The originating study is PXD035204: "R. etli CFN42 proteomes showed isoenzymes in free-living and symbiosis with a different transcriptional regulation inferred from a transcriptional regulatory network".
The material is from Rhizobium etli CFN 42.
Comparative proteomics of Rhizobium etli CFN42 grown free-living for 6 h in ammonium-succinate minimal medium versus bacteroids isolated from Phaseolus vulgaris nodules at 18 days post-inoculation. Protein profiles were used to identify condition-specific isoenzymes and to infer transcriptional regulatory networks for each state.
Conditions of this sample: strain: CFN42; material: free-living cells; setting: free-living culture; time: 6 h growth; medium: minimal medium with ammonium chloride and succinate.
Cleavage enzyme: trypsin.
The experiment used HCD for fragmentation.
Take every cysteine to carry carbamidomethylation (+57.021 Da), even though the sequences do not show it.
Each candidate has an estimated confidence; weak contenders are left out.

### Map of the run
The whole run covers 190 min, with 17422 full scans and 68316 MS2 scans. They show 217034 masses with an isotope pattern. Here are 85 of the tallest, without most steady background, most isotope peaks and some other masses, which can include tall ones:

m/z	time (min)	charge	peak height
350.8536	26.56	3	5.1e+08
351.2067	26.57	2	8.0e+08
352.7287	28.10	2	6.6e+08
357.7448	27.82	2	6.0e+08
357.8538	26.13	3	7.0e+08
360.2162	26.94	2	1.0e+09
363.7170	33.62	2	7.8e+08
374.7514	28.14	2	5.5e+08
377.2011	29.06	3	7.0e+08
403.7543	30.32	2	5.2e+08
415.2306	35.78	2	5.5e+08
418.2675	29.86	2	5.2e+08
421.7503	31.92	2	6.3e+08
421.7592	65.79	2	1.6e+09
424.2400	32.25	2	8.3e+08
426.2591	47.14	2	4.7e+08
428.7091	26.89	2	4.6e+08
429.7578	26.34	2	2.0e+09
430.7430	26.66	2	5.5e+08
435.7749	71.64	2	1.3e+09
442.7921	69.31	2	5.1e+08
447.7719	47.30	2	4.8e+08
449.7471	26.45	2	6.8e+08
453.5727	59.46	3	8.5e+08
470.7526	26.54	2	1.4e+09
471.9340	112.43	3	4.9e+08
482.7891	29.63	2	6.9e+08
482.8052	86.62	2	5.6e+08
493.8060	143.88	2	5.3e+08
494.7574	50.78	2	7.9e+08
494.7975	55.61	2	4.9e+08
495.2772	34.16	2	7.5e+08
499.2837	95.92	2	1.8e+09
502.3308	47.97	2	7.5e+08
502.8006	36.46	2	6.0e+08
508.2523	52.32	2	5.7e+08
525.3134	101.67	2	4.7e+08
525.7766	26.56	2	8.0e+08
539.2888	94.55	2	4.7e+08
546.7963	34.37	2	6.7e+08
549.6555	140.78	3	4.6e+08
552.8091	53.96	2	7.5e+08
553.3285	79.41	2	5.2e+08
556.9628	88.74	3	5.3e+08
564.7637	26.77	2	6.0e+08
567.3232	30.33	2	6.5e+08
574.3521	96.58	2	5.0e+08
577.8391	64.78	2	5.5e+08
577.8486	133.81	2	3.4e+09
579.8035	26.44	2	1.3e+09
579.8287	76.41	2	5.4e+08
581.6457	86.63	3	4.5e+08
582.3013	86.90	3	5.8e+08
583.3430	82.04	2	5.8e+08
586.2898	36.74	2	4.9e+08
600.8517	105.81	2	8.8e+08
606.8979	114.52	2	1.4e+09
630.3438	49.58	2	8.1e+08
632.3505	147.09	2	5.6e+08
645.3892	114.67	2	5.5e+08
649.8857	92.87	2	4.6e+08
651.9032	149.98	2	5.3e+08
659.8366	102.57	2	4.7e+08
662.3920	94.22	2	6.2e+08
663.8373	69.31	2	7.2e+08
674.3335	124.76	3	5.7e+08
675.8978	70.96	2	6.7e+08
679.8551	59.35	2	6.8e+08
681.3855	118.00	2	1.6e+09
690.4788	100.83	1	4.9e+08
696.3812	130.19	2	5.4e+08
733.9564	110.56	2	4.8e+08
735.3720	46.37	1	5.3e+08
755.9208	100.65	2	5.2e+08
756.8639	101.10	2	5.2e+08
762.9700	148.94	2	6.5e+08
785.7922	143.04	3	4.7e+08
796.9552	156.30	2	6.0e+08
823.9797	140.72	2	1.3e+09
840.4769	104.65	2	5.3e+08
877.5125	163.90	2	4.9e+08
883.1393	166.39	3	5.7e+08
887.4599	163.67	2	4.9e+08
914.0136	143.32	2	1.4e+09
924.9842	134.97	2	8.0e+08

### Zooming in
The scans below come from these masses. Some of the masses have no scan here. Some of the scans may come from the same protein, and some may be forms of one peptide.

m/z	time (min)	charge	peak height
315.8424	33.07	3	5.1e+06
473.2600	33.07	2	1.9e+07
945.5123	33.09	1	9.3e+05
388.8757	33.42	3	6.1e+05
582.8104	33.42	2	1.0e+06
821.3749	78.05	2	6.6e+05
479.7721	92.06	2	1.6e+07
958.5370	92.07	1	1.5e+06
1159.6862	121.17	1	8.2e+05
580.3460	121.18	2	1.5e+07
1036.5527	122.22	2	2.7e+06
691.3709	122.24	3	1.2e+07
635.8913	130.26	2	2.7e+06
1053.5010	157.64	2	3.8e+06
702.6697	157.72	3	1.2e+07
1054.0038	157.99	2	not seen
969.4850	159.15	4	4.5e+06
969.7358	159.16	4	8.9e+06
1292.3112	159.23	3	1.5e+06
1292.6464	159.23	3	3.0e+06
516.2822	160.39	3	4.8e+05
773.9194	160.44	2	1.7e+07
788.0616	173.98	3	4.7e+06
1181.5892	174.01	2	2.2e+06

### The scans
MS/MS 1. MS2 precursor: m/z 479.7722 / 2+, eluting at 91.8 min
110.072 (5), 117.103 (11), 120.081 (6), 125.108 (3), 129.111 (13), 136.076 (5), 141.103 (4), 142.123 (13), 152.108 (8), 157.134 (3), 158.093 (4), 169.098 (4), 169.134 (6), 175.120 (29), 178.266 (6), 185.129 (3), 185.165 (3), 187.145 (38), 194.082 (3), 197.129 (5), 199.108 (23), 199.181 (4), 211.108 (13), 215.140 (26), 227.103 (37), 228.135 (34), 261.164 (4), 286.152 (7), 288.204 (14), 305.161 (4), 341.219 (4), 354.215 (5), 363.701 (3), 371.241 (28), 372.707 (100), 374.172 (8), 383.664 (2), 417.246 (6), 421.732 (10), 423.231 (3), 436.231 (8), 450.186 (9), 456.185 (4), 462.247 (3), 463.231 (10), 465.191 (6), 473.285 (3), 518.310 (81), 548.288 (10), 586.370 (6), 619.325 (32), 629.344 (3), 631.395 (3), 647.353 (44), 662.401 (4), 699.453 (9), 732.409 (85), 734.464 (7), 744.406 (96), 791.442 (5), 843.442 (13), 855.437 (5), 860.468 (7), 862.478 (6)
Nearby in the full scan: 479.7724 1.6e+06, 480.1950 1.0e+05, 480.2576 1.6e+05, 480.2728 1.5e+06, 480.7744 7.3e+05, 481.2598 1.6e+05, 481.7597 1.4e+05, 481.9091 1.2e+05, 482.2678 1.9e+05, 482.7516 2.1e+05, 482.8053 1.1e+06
Ranking:
1) LTPEFPVR | very high, 98%
Protein: Phosphomethylpyrimidine synthase (thiC, Q2K206)
Peak labels: 120.081 Imm-F; 158.093 y1-17; 175.120 y1; 187.145 a2; 197.129 b2-18; 199.108 internal TP; 215.140 b2; 227.103 internal PE; 354.215 y3-17; 363.701 y6-18^2+; 371.241 y3; 372.707 y6^2+; 374.172 internal PEF; 423.231 y7^2+; 518.310 y4; 629.344 y5-18; 647.353 y5; 744.406 y6

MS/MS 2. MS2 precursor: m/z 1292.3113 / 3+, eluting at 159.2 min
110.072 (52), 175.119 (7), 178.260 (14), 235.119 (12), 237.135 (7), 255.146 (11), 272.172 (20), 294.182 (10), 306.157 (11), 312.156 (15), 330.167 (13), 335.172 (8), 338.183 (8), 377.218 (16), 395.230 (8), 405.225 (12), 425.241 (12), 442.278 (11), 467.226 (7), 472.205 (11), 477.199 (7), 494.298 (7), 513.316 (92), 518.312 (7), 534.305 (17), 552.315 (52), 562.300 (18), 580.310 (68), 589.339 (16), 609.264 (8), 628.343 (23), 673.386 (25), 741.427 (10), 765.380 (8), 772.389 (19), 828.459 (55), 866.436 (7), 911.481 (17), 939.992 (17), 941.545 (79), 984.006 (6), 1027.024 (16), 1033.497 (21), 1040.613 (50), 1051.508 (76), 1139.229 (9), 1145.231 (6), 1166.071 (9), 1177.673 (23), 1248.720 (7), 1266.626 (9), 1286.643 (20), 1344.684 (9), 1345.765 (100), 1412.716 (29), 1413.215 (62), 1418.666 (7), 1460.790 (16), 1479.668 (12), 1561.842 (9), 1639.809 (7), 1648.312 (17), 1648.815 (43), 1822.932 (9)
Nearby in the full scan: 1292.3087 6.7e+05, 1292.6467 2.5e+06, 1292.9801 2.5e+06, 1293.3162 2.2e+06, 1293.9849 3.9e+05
Ranking:
1) EISLHPTSGEPPVTVYDSSGPYTDPAHVISIDAGLPR | very high, 99%
Protein: Phosphomethylpyrimidine synthase (thiC, Q2K206)
Peak labels: 110.072 Imm-H; 175.119 y1; 235.119 internal HP; 237.135 internal HV; 255.146 y2-17; 272.172 y2; 294.182 internal PPV; 306.157 internal PAH; 312.156 b3-18; 330.167 b3; 338.183 internal SLH; 395.230 internal PPVT; 405.225 internal PAHV; 425.241 b4-18; 442.278 y4; 472.205 internal PTSGE; 477.199 internal PYTD; 494.298 internal PPVTV; 513.316 y5; 518.312 internal PAHVI; 552.315 a5; 562.300 b5-18; 580.310 b5; 589.339 y11^2+; 628.343 y6; 673.386 y13^2+; 741.427 y7; 828.459 y8; 911.481 y17^2+; 939.992 y18^2+; 941.545 y9; 1027.024 y20^2+; 1033.497 b10-18; 1040.613 y10; 1051.508 b10; 1166.071 y22^2+; 1177.673 y11; 1248.720 y12; 1286.643 parent-17^3+; 1344.684 b13; 1345.765 y13; 1412.716 y27^2+; 1413.215 y27^2+ iso1; 1460.790 y14; 1561.842 y15; 1639.809 y32-17^2+; 1648.312 y32^2+; 1648.815 y32^2+ iso1

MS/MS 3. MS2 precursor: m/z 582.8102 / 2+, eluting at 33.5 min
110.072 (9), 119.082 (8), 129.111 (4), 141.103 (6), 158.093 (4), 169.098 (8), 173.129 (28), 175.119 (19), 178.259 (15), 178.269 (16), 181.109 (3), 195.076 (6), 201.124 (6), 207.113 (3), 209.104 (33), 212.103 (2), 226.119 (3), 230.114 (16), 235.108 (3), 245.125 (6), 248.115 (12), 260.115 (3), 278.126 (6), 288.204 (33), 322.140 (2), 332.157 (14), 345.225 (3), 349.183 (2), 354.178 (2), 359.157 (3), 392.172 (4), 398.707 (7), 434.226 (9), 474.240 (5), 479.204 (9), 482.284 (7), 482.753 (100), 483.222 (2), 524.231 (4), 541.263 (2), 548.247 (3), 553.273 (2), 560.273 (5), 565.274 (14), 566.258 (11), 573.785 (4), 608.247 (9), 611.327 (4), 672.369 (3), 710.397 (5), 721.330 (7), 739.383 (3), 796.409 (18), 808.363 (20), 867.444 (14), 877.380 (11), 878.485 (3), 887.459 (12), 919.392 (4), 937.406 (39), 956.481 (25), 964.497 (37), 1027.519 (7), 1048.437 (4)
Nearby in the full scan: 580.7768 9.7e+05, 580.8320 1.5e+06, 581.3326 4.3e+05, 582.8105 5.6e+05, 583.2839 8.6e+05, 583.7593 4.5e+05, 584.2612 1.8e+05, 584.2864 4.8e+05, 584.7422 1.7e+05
Ranking:
1) SLPAGQEHAVR | very high, 99%
Protein: Probable extracytoplasmic sigma factor protein, ECF subfamily (RHE_PE00004, Q2JZZ9)
Peak labels: 110.072 Imm-H; 158.093 y1-17; 173.129 a2; 175.119 y1; 201.124 b2; 226.119 internal PAG; 345.225 y3; 354.178 internal PAGQ; 398.707 y7^2+; 434.226 y8^2+; 474.240 y9-17^2+; 482.284 y4; 482.753 y9^2+; 483.222 internal PAGQE; 611.327 y5; 739.383 y6; 796.409 y7; 867.444 y8; 964.497 y9
Probably mixed in: TQESLESGCR, charge 2, m/z 583.76; its peaks: 230.114 b2; 359.157 b3; 392.172 y3; 479.204 y4; 608.247 y5; 721.330 y6; 808.363 y7; 937.406 y8

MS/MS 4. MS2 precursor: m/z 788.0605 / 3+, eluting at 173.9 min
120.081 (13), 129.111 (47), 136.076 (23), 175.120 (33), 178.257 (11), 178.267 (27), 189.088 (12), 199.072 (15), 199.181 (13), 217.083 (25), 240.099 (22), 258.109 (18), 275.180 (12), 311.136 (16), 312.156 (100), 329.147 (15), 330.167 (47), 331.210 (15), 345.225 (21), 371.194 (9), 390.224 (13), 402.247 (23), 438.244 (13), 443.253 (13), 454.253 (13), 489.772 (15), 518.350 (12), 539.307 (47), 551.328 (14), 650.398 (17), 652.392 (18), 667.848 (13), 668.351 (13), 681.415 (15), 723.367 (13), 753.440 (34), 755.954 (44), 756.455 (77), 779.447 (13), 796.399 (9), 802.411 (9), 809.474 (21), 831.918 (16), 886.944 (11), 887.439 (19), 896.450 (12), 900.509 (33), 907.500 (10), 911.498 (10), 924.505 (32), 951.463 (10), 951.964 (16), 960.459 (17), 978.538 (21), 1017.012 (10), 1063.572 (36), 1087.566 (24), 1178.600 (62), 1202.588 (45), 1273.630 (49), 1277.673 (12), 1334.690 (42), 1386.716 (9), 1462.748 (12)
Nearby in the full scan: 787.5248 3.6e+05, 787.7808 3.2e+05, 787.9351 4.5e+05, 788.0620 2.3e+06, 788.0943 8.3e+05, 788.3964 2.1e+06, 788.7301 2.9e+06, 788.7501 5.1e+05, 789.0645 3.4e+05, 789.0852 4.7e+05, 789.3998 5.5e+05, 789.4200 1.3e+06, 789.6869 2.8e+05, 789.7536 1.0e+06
Ranking:
1) DTLIEQAEQGVDYFTIHAGVR | very high, 99%
Protein: Phosphomethylpyrimidine synthase (thiC, Q2K206)
Peak labels: 120.081 Imm-F; 136.076 Imm-Y; 175.120 y1; 189.088 a2; 199.072 b2-18; 217.083 b2; 240.099 internal EQ-18; 258.109 internal EQ; 311.136 internal EQA-18; 312.156 b3-18; 329.147 internal EQA; 330.167 b3; 331.210 y3; 371.194 internal IEQ; 402.247 y4; 443.253 b4; 539.307 y5; 652.392 y6; 667.848 y12^2+; 668.351 y12^2+ iso1; 723.367 y13-17^2+; 753.440 y7; 796.399 y14^2+; 831.918 y15^2+; 886.944 y16-18^2+; 887.439 y16-17^2+; 900.509 y8; 951.463 y17-18^2+; 951.964 y17-17^2+; 1017.012 y18^2+; 1063.572 y9; 1178.600 y10; 1277.673 y11; 1334.690 y12; 1462.748 y13

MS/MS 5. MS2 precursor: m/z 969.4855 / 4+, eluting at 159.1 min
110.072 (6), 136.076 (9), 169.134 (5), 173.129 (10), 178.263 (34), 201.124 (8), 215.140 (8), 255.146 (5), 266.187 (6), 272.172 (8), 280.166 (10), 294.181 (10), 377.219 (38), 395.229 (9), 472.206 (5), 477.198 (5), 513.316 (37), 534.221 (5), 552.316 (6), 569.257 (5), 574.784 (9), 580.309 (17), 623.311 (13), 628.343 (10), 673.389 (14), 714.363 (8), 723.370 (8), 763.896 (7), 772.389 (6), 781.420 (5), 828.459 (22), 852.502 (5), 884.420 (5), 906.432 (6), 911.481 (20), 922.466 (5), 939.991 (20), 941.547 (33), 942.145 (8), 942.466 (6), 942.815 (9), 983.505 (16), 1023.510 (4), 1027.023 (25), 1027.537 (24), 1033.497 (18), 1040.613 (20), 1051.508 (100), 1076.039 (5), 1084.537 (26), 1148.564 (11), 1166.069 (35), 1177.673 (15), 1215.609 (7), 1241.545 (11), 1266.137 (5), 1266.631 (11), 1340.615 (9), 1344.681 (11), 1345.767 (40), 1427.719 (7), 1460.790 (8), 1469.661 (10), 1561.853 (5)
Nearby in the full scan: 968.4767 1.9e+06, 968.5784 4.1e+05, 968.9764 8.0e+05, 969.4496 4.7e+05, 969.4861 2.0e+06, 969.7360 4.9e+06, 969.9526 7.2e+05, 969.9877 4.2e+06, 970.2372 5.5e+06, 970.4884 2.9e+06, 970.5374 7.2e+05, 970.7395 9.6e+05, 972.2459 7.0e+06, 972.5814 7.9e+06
The same neutral mass as scan 2, at another charge and at about the same time. Shared peaks include that scan's y11, y13, y13^2+, y14, y17^2+, y18^2+, y20^2+ and y22^2+.
Ranking:
1) EISLHPTSGEPPVTVYDSSGPYTDPAHVISIDAGLPR | very high, 99%
Protein: Phosphomethylpyrimidine synthase (thiC, Q2K206)
Peak labels: 110.072 Imm-H; 136.076 Imm-Y; 173.129 internal IS-28; 201.124 internal IS; 215.140 a2; 255.146 y2-17; 272.172 y2; 294.181 internal PPV; 395.229 internal PPVT; 472.206 internal PTSGE; 477.198 internal PYTD; 513.316 y5; 552.316 a5; 569.257 internal PTSGEP; 574.784 b11^2+; 580.309 b5; 623.311 b12^2+; 628.343 y6; 673.389 y13^2+; 714.363 b14-18^2+; 723.370 b14^2+; 763.896 b15-18^2+; 781.420 y15^2+; 828.459 y8; 911.481 y17^2+; 922.466 b9; 939.991 y18^2+; 941.547 y9; 942.145 y27^3+; 983.505 y19^2+; 1023.510 a10; 1027.023 y20^2+; 1033.497 b10-18; 1040.613 y10; 1051.508 b10; 1084.537 y21^2+; 1148.564 b11; 1166.069 y22^2+; 1177.673 y11; 1215.609 y23^2+; 1266.137 y24^2+; 1266.631 y24^2+ iso1; 1344.681 b13; 1345.767 y13; 1427.719 b14-18; 1460.790 y14

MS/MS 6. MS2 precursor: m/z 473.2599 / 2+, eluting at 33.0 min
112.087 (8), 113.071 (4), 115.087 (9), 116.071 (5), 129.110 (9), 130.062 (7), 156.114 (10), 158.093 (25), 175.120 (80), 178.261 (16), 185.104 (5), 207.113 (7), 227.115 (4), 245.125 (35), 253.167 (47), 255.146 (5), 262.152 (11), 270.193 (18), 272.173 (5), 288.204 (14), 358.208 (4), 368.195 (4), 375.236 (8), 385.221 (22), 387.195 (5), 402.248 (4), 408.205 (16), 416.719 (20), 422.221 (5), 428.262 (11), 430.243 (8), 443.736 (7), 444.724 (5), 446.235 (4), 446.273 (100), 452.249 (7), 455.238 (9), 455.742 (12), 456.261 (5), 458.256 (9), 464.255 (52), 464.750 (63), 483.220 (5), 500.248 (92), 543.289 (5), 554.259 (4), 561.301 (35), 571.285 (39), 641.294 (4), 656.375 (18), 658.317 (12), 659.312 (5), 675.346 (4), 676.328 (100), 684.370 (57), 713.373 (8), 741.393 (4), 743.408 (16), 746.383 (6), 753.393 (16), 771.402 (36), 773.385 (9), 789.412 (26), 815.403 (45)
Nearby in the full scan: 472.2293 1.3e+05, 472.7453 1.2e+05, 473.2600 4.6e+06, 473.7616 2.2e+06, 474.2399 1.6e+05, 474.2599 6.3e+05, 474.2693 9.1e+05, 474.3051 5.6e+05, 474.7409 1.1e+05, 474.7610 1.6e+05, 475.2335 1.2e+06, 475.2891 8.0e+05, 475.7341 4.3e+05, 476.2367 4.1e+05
Ranking:
1) IRDDALSR | very high, 99%
Protein: Phosphomethylpyrimidine synthase (thiC, Q2K206)
Peak labels: 112.087 Imm-R-17; 158.093 y1-17; 175.120 y1; 245.125 y2-17; 253.167 b2-17; 262.152 y2; 270.193 b2; 358.208 y3-17; 368.195 b3-17; 375.236 y3; 385.221 b3; 408.205 y7-17^2+; 416.719 y7^2+; 428.262 y4-18; 446.273 y4; 464.255 parent-18^2+; 464.750 parent-17^2+; 483.220 b4-17; 500.248 b4; 543.289 y5-18; 554.259 b5-17; 561.301 y5; 571.285 b5; 656.375 a6; 658.317 y6-18; 676.328 y6; 684.370 b6; 743.408 a7; 753.393 b7-18; 771.402 b7; 815.403 y7-17

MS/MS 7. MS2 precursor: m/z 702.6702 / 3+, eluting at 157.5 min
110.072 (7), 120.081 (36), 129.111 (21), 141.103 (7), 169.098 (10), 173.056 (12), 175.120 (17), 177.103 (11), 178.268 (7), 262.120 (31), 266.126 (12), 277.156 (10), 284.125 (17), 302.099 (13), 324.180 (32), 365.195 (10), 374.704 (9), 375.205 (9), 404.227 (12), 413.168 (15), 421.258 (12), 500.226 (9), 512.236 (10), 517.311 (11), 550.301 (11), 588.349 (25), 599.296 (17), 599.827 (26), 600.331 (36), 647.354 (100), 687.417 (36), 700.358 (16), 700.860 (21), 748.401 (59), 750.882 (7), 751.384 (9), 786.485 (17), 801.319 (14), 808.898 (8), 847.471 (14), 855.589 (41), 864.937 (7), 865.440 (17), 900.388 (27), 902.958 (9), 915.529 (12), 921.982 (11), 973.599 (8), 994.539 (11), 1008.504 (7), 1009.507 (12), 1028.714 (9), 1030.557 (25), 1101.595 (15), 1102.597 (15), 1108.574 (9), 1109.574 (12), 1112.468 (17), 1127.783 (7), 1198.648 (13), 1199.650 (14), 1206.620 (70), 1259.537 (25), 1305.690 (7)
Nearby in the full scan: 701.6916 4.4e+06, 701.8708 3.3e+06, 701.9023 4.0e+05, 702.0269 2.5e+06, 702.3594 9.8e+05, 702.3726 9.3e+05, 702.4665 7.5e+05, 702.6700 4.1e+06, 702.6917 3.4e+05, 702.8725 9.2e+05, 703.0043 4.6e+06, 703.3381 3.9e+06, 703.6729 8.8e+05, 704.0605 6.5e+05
Ranking:
1) DGESFGAHVPDFVTPEFVR | very high, 99%
Protein: Phosphomethylpyrimidine synthase (thiC, Q2K206)
Peak labels: 110.072 Imm-H; 120.081 Imm-F; 173.056 b2; 175.120 y1; 266.126 internal GAH; 302.099 b3; 324.180 y5^2+; 365.195 internal GAHV; 374.704 y6^2+; 404.227 y3-17; 421.258 y3; 550.301 y4; 647.354 y5; 748.401 y6; 801.319 b8; 847.471 y7; 900.388 b9; 902.958 y16^2+; 994.539 y8; 1109.574 y9; 1112.468 b11; 1206.620 y10; 1259.537 b12; 1305.690 y11

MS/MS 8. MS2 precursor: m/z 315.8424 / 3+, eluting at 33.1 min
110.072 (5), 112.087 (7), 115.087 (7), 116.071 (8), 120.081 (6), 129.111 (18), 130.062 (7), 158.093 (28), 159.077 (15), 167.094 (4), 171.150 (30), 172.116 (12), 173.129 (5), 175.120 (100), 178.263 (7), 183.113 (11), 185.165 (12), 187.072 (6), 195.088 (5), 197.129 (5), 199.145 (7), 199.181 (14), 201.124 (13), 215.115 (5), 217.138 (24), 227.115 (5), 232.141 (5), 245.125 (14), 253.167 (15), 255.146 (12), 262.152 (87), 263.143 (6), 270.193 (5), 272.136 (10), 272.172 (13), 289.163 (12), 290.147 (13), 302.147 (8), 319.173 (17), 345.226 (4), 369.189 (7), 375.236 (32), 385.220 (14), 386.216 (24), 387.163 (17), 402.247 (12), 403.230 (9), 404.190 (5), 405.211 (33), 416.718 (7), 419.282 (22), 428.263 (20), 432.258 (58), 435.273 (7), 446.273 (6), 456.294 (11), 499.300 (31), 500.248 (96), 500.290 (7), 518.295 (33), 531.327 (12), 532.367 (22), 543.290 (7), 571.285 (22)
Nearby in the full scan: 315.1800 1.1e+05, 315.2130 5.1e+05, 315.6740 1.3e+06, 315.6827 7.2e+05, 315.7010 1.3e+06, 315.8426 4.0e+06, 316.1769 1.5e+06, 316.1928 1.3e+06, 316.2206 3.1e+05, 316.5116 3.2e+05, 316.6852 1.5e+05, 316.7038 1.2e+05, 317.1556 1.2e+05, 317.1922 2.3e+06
The same neutral mass as scan 6, in a different charge state and at about the same time. Shared peaks include scan 6's b3, b4, b5, y1, y2, y3, y4 and y7^2+.
Ranking:
1) IRDDALSR | very high, 99%
Protein: Phosphomethylpyrimidine synthase (thiC, Q2K206)
Peak labels: 112.087 Imm-R-17; 158.093 y1-17; 159.077 internal DA-28; 173.129 internal LS-28; 175.120 y1; 183.113 internal LS-18; 187.072 internal DA; 201.124 internal LS; 245.125 y2-17; 253.167 b2-17; 262.152 y2; 270.193 b2; 272.136 internal RD; 375.236 y3; 385.220 b3; 387.163 internal RDD; 416.718 y7^2+; 428.263 y4-18; 446.273 y4; 500.248 b4; 543.290 y5-18; 571.285 b5

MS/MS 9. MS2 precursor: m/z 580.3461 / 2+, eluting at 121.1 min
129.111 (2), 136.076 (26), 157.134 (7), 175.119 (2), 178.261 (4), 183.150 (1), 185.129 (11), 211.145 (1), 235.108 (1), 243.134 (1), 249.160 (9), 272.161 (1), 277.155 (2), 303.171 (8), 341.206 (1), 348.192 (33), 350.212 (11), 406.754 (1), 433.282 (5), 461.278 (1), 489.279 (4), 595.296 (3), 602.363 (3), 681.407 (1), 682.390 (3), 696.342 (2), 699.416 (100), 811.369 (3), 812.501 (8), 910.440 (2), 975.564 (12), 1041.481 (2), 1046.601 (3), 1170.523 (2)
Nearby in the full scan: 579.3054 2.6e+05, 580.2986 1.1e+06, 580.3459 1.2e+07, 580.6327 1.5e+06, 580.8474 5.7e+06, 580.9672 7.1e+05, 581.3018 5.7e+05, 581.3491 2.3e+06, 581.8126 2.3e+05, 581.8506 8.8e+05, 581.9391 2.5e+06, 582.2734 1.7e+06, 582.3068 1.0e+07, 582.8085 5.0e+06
Ranking:
1) LAYIPLTVNR | very high, 99%
Protein: Phosphomethylpyrimidine synthase (thiC, Q2K206)
Peak labels: 136.076 Imm-Y; 157.134 a2; 175.119 y1; 183.150 internal IP-28; 185.129 b2; 211.145 internal IP; 235.108 internal AY; 249.160 internal YI-28; 277.155 internal YI; 341.206 y6-18^2+; 348.192 b3; 350.212 y6^2+; 406.754 y7^2+; 433.282 a4; 461.278 b4; 489.279 y4; 602.363 y5; 681.407 y6-18; 682.390 y6-17; 699.416 y6; 812.501 y7; 975.564 y8; 1046.601 y9
Probably mixed in: LATGLLEMVDTPHGER, charge 3, m/z 580.30; its peaks: 595.296 y5; 696.342 y6; 811.369 y7; 910.440 y8; 1041.481 y9; 1170.523 y10

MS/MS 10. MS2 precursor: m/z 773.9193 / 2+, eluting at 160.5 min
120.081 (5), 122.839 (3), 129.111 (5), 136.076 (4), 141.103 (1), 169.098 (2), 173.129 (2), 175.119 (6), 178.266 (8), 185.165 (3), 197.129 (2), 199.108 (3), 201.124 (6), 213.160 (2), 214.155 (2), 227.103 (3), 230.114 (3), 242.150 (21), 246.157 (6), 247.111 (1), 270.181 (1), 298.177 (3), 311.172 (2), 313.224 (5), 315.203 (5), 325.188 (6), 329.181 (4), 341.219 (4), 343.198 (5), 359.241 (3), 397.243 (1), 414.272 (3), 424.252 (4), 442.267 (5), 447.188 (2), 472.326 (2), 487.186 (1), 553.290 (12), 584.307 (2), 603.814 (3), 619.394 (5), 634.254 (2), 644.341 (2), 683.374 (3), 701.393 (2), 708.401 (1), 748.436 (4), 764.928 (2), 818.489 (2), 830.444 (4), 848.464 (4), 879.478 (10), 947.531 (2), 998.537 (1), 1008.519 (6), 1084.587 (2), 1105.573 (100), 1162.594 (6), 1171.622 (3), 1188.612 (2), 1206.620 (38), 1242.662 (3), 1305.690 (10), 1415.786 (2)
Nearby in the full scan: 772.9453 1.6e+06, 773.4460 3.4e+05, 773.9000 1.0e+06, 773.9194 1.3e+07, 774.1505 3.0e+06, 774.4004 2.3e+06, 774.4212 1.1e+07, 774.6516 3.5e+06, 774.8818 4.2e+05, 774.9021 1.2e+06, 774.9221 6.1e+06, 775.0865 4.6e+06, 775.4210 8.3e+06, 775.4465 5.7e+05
Ranking:
1) AGIVTPEMEFIAIR | very high, 98%
Protein: Phosphomethylpyrimidine synthase (thiC, Q2K206)
Peak labels: 120.081 Imm-F; 173.129 internal VT-28; 175.119 y1; 185.165 internal IV-28; 199.108 internal TP; 201.124 internal VT; 213.160 internal IV; 214.155 a3; 227.103 internal PE; 242.150 b3; 270.181 internal GIV; 298.177 internal VTP; 313.224 a4; 341.219 b4; 359.241 y3; 414.272 a5; 424.252 b5-18; 442.267 b5; 472.326 y4; 487.186 internal PEME; 553.290 y9^2+; 603.814 y10^2+; 619.394 y5; 634.254 internal PEMEF; 644.341 y11-18^2+; 748.436 y6; 879.478 y7; 1008.519 y8; 1105.573 y9; 1206.620 y10; 1305.690 y11

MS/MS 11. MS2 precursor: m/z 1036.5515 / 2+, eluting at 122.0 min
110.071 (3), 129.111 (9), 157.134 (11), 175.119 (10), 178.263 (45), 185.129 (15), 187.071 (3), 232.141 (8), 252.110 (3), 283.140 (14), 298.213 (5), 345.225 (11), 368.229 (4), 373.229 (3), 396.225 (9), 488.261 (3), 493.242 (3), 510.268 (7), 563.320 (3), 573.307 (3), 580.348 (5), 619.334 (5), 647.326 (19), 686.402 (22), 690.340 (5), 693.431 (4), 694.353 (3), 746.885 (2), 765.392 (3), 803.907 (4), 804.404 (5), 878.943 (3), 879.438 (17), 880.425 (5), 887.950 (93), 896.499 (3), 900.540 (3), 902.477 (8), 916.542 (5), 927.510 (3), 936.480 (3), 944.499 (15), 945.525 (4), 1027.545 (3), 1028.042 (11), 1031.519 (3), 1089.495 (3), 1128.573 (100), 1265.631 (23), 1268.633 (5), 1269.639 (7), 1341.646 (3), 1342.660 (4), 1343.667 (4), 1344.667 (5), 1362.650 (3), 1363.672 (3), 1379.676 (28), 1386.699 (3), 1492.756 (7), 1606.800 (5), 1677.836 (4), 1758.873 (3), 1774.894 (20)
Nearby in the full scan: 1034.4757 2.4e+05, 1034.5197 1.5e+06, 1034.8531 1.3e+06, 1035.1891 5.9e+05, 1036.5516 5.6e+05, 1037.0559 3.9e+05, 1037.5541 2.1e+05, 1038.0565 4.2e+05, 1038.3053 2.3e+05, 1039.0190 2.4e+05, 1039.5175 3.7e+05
Ranking:
1) AIIPANINHPESEPMIIGR | very high, 99%
Protein: Phosphomethylpyrimidine synthase (thiC, Q2K206)
Peak labels: 110.071 Imm-H; 157.134 a2; 175.119 y1; 185.129 b2; 232.141 y2; 252.110 internal NH; 283.140 internal PAN; 298.213 b3; 345.225 y3; 396.225 internal IPAN; 510.268 internal PANIN; 563.320 b6-17; 580.348 b6; 647.326 internal PANINH; 686.402 y6; 690.340 y12^2+; 693.431 b7; 746.885 y13^2+; 803.907 y14^2+; 804.404 y14^2+ iso1; 878.943 y16-18^2+; 879.438 y16-17^2+; 887.950 y16^2+; 902.477 y8; 927.510 b9-17; 944.499 y17^2+; 1027.545 parent-18^2+; 1028.042 parent-17^2+; 1031.519 y9; 1128.573 y10; 1265.631 y11; 1362.650 y12-17; 1379.676 y12; 1386.699 b13; 1492.756 y13; 1606.800 y14; 1677.836 y15; 1774.894 y16

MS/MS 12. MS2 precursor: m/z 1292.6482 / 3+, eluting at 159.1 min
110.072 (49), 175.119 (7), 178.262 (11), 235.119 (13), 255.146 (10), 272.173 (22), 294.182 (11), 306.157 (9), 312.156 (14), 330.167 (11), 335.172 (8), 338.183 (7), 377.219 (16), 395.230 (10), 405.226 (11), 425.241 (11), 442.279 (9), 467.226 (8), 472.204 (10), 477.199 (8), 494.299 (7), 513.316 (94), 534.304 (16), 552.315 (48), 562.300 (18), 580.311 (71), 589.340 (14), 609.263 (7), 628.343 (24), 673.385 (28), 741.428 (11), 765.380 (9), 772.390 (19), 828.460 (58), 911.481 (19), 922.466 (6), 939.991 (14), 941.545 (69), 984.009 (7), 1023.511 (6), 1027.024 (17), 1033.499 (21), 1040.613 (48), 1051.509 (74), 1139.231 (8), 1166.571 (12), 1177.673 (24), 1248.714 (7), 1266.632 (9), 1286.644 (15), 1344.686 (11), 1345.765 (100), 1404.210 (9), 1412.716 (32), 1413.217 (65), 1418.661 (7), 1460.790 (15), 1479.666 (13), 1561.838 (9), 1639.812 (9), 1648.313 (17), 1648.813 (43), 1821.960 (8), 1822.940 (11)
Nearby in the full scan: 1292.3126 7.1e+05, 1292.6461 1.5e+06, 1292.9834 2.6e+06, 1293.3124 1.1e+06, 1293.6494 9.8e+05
Ranking:
1) EISLHPTSGEPPVTVYDSSGPYTDPAHVISIDAGLPR picked at isotope +1 | very high, 99%
Protein: Phosphomethylpyrimidine synthase (thiC, Q2K206)
Peak labels: 110.072 Imm-H; 175.119 y1; 235.119 internal HP; 255.146 y2-17; 272.173 y2; 294.182 internal PPV; 306.157 internal PAH; 312.156 b3-18; 330.167 b3; 338.183 internal SLH; 395.230 internal PPVT; 405.226 internal PAHV; 425.241 b4-18; 442.279 y4; 472.204 internal PTSGE; 477.199 internal PYTD; 494.299 internal PPVTV; 513.316 y5; 552.315 a5; 562.300 b5-18; 580.311 b5; 589.340 y11^2+; 628.343 y6; 673.385 y13^2+; 741.428 y7; 828.460 y8; 911.481 y17^2+; 922.466 b9; 939.991 y18^2+; 941.545 y9; 1023.511 a10; 1027.024 y20^2+; 1033.499 b10-18; 1040.613 y10; 1051.509 b10; 1177.673 y11; 1248.714 y12; 1286.644 parent-17^3+; 1344.686 b13; 1345.765 y13; 1404.210 y27-17^2+; 1412.716 y27^2+; 1413.217 y27^2+ iso1; 1460.790 y14; 1561.838 y15; 1639.812 y32-17^2+; 1648.313 y32^2+; 1648.813 y32^2+ iso1; 1821.960 y17

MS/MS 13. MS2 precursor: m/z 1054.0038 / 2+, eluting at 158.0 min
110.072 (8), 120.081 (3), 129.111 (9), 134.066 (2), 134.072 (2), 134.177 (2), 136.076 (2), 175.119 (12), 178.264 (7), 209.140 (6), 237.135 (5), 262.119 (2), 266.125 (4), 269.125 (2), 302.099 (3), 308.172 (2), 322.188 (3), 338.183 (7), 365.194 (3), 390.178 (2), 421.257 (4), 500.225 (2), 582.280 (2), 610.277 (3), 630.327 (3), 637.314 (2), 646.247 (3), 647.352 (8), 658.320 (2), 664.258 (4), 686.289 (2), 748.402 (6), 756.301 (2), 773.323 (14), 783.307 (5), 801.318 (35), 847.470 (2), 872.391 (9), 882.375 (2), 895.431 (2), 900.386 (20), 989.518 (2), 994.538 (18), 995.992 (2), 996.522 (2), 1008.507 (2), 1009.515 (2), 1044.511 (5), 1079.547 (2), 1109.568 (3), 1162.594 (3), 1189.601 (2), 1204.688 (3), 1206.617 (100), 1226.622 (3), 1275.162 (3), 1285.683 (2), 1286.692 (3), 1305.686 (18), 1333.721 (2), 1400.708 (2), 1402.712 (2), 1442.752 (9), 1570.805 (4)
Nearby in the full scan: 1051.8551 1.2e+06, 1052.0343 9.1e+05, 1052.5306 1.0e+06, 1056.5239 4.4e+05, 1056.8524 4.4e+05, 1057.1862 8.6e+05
Ranking:
1) DGESFGAHVPDFVTPEFVR picked at isotope +1 | very high, 99%
Protein: Phosphomethylpyrimidine synthase (thiC, Q2K206)
Peak labels: 110.072 Imm-H; 120.081 Imm-F; 175.119 y1; 209.140 internal HV-28; 237.135 internal HV; 266.125 internal GAH; 302.099 b3; 308.172 internal AHV; 365.194 internal GAHV; 421.257 y3; 630.327 y5-17; 646.247 b7-18; 647.352 y5; 664.258 b7; 748.402 y6; 773.323 a8; 783.307 b8-18; 801.318 b8; 847.470 y7; 872.391 a9; 882.375 b9-18; 900.386 b9; 994.538 y8; 995.992 y18^2+; 1109.568 y9; 1189.601 y10-17; 1206.617 y10; 1305.686 y11; 1442.752 y12; 1570.805 y14

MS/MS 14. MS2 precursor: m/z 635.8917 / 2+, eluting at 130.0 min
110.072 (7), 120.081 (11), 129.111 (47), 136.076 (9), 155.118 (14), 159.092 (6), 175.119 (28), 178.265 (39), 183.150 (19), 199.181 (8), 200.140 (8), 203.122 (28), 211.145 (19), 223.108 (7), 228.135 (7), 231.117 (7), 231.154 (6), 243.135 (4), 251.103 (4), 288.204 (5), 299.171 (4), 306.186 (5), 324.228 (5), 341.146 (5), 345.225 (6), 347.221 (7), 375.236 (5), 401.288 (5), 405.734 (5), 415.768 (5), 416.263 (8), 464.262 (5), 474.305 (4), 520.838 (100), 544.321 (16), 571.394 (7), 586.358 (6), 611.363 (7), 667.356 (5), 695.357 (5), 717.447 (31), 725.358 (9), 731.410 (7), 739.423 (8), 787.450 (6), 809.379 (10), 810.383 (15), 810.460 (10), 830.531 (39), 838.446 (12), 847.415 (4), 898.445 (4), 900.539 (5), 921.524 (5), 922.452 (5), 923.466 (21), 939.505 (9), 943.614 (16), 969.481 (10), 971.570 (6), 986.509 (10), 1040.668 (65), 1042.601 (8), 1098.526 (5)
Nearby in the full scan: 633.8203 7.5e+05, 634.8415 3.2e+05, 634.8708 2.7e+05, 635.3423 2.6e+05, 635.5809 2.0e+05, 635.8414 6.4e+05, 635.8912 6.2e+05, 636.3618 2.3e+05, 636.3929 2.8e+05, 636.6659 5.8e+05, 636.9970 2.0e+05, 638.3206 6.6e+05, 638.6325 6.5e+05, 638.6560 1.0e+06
Ranking: unknown

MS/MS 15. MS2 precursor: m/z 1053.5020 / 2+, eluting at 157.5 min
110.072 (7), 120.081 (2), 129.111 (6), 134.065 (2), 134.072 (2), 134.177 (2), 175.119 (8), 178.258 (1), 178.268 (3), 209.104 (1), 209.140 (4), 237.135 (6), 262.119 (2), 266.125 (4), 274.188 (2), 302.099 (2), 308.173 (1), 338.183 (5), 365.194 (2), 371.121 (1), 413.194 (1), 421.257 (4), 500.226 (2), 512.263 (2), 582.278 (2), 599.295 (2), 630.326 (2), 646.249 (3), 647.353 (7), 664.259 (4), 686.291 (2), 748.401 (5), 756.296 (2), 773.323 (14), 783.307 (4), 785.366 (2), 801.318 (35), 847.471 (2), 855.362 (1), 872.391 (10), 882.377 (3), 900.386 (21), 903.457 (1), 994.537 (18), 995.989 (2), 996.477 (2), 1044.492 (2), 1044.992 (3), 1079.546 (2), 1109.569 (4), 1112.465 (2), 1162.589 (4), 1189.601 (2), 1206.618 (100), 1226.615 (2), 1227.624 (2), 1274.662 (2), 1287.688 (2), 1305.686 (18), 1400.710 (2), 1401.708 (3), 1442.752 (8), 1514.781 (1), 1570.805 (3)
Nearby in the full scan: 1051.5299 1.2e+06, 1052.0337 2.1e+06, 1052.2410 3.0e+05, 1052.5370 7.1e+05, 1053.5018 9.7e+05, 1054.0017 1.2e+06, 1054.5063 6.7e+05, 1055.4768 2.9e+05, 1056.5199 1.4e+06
The same neutral mass as scan 7, at another charge and at about the same time. Recurring here: scan 7's y3, y5, y6, y7, y8, y9, y10 and y11.
Ranking:
1) DGESFGAHVPDFVTPEFVR | very high, 99%
Protein: Phosphomethylpyrimidine synthase (thiC, Q2K206)
Peak labels: 110.072 Imm-H; 120.081 Imm-F; 175.119 y1; 209.104 internal AH; 209.140 internal HV-28; 237.135 internal HV; 266.125 internal GAH; 274.188 y2; 302.099 b3; 308.173 internal AHV; 365.194 internal GAHV; 371.121 b4-18; 413.194 internal FGAH; 421.257 y3; 630.326 y5-17; 646.249 b7-18; 647.353 y5; 664.259 b7; 748.401 y6; 773.323 a8; 783.307 b8-18; 801.318 b8; 847.471 y7; 872.391 a9; 882.377 b9-18; 900.386 b9; 994.537 y8; 995.989 y18^2+; 1044.492 parent-18^2+; 1044.992 parent-17^2+; 1109.569 y9; 1112.465 b11; 1189.601 y10-17; 1206.618 y10; 1305.686 y11; 1442.752 y12; 1570.805 y14

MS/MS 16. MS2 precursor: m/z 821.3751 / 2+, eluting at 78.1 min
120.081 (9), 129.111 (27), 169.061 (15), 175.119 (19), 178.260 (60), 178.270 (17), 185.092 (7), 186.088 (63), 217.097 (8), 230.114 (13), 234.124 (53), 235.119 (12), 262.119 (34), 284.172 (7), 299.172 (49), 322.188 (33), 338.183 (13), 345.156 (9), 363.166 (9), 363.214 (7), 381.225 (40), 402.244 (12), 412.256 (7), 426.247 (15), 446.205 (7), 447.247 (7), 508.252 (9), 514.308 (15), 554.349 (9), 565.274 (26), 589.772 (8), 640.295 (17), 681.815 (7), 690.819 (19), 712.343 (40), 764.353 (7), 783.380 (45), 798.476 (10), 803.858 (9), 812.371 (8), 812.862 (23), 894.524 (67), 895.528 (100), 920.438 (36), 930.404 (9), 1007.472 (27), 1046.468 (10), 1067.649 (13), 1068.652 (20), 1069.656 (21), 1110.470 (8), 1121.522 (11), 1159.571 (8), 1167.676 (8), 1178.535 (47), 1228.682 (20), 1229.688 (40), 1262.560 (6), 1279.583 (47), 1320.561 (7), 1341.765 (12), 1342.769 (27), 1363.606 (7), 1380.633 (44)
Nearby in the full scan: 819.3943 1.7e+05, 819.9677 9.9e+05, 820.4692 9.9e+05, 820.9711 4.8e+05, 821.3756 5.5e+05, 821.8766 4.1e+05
Ranking:
1) NFTTGNSHAFGGEFR | very high, 99%
Protein: Hypothetical conserved protein (RHE_CH02636, Q2K6X8)
Peak labels: 120.081 Imm-F; 175.119 y1; 234.124 a2; 262.119 b2; 322.188 y2; 345.156 b3-18; 363.166 b3; 446.205 b4-18; 508.252 y4; 565.274 y5; 589.772 y11^2+; 640.295 y12^2+; 681.815 y13-18^2+; 690.819 y13^2+; 712.343 y6; 764.353 y14^2+; 783.380 y7; 812.371 parent-18^2+; 812.862 parent-17^2+; 920.438 y8; 930.404 b9; 1007.472 y9; 1121.522 y10; 1178.535 y11; 1262.560 y12-17; 1279.583 y12; 1320.561 b13; 1363.606 y13-17; 1380.633 y13

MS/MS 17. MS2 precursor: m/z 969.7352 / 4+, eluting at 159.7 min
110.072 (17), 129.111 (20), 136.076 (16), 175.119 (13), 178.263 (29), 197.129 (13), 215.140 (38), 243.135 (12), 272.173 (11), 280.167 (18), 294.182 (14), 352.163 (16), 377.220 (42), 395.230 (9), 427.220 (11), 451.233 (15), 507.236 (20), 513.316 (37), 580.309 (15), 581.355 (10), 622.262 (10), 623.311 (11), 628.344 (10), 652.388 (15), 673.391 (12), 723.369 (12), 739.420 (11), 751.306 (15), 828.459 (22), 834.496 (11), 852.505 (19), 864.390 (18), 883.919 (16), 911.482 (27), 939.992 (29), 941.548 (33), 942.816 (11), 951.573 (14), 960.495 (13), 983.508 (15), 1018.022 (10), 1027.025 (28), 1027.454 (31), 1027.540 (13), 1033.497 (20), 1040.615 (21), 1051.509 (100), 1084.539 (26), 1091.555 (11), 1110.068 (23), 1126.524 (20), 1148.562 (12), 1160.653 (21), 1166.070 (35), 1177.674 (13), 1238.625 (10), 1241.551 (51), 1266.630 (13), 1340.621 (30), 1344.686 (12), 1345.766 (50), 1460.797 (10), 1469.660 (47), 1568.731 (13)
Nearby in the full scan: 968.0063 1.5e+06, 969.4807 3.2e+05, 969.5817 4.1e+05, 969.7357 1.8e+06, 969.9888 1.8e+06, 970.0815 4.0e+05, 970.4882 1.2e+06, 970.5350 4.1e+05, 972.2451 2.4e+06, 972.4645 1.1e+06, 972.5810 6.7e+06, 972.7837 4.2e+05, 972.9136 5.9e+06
Ranking:
1) EISLHPTSGEPPVTVYDSSGPYTDPAHVISIDAGLPR picked at isotope +1 | very high, 99%
Protein: Phosphomethylpyrimidine synthase (thiC, Q2K206)
Peak labels: 110.072 Imm-H; 136.076 Imm-Y; 175.119 y1; 197.129 internal PV; 215.140 a2; 243.135 b2; 272.173 y2; 294.182 internal PPV; 395.230 internal PPVT; 513.316 y5; 580.309 b5; 623.311 b12^2+; 628.344 y6; 673.391 y13^2+; 723.369 b14^2+; 828.459 y8; 911.482 y17^2+; 939.992 y18^2+; 941.548 y9; 983.508 y19^2+; 1018.022 y20-18^2+; 1027.025 y20^2+; 1033.497 b10-18; 1040.615 y10; 1051.509 b10; 1084.539 y21^2+; 1148.562 b11; 1160.653 y11-17; 1166.070 y22^2+; 1177.674 y11; 1340.621 b26-18^2+; 1344.686 b13; 1345.766 y13; 1460.797 y14

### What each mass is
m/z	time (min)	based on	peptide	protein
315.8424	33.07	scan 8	IRDDALSR	thiC
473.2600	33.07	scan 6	IRDDALSR	thiC
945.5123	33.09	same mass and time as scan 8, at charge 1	IRDDALSR	thiC
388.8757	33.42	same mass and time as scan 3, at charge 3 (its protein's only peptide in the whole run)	SLPAGQEHAVR	Probable extracytoplasmic sigma factor protein, ECF subfamily (Q2JZZ9) (rests on one peptide)
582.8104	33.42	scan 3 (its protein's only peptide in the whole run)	SLPAGQEHAVR	Probable extracytoplasmic sigma factor protein, ECF subfamily (Q2JZZ9) (rests on one peptide)
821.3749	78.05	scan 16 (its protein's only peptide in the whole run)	NFTTGNSHAFGGEFR	Hypothetical conserved protein (Q2K6X8) (rests on one peptide)
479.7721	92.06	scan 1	LTPEFPVR	thiC
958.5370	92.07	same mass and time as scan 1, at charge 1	LTPEFPVR	thiC
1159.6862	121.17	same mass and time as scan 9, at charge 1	LAYIPLTVNR	thiC
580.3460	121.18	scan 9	LAYIPLTVNR	thiC
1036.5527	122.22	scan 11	AIIPANINHPESEPMIIGR	thiC
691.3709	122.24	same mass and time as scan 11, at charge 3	AIIPANINHPESEPMIIGR	thiC
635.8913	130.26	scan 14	unlabelled	-
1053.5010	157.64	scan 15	DGESFGAHVPDFVTPEFVR	thiC
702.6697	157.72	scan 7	DGESFGAHVPDFVTPEFVR	thiC
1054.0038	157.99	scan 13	DGESFGAHVPDFVTPEFVR picked at isotope +1	thiC
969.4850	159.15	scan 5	EISLHPTSGEPPVTVYDSSGPYTDPAHVISIDAGLPR	thiC
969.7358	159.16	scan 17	EISLHPTSGEPPVTVYDSSGPYTDPAHVISIDAGLPR picked at isotope +1	thiC
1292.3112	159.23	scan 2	EISLHPTSGEPPVTVYDSSGPYTDPAHVISIDAGLPR	thiC
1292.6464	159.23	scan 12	EISLHPTSGEPPVTVYDSSGPYTDPAHVISIDAGLPR picked at isotope +1	thiC
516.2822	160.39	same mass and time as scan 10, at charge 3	AGIVTPEMEFIAIR	thiC
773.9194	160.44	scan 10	AGIVTPEMEFIAIR	thiC
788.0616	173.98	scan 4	DTLIEQAEQGVDYFTIHAGVR	thiC
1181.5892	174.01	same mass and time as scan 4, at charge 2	DTLIEQAEQGVDYFTIHAGVR	thiC

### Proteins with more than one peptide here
- Scans 1, 2, 4, 5, 6, 7, 8, 9, 10, 11, 12, 13, 15 and 17: 8 peptides of Phosphomethylpyrimidine synthase (thiC, Q2K206). These scans cover residues 39-75, 108-115, 135-148, 163-181, 189-207, 294-324 and 512-519 of its 610 residues.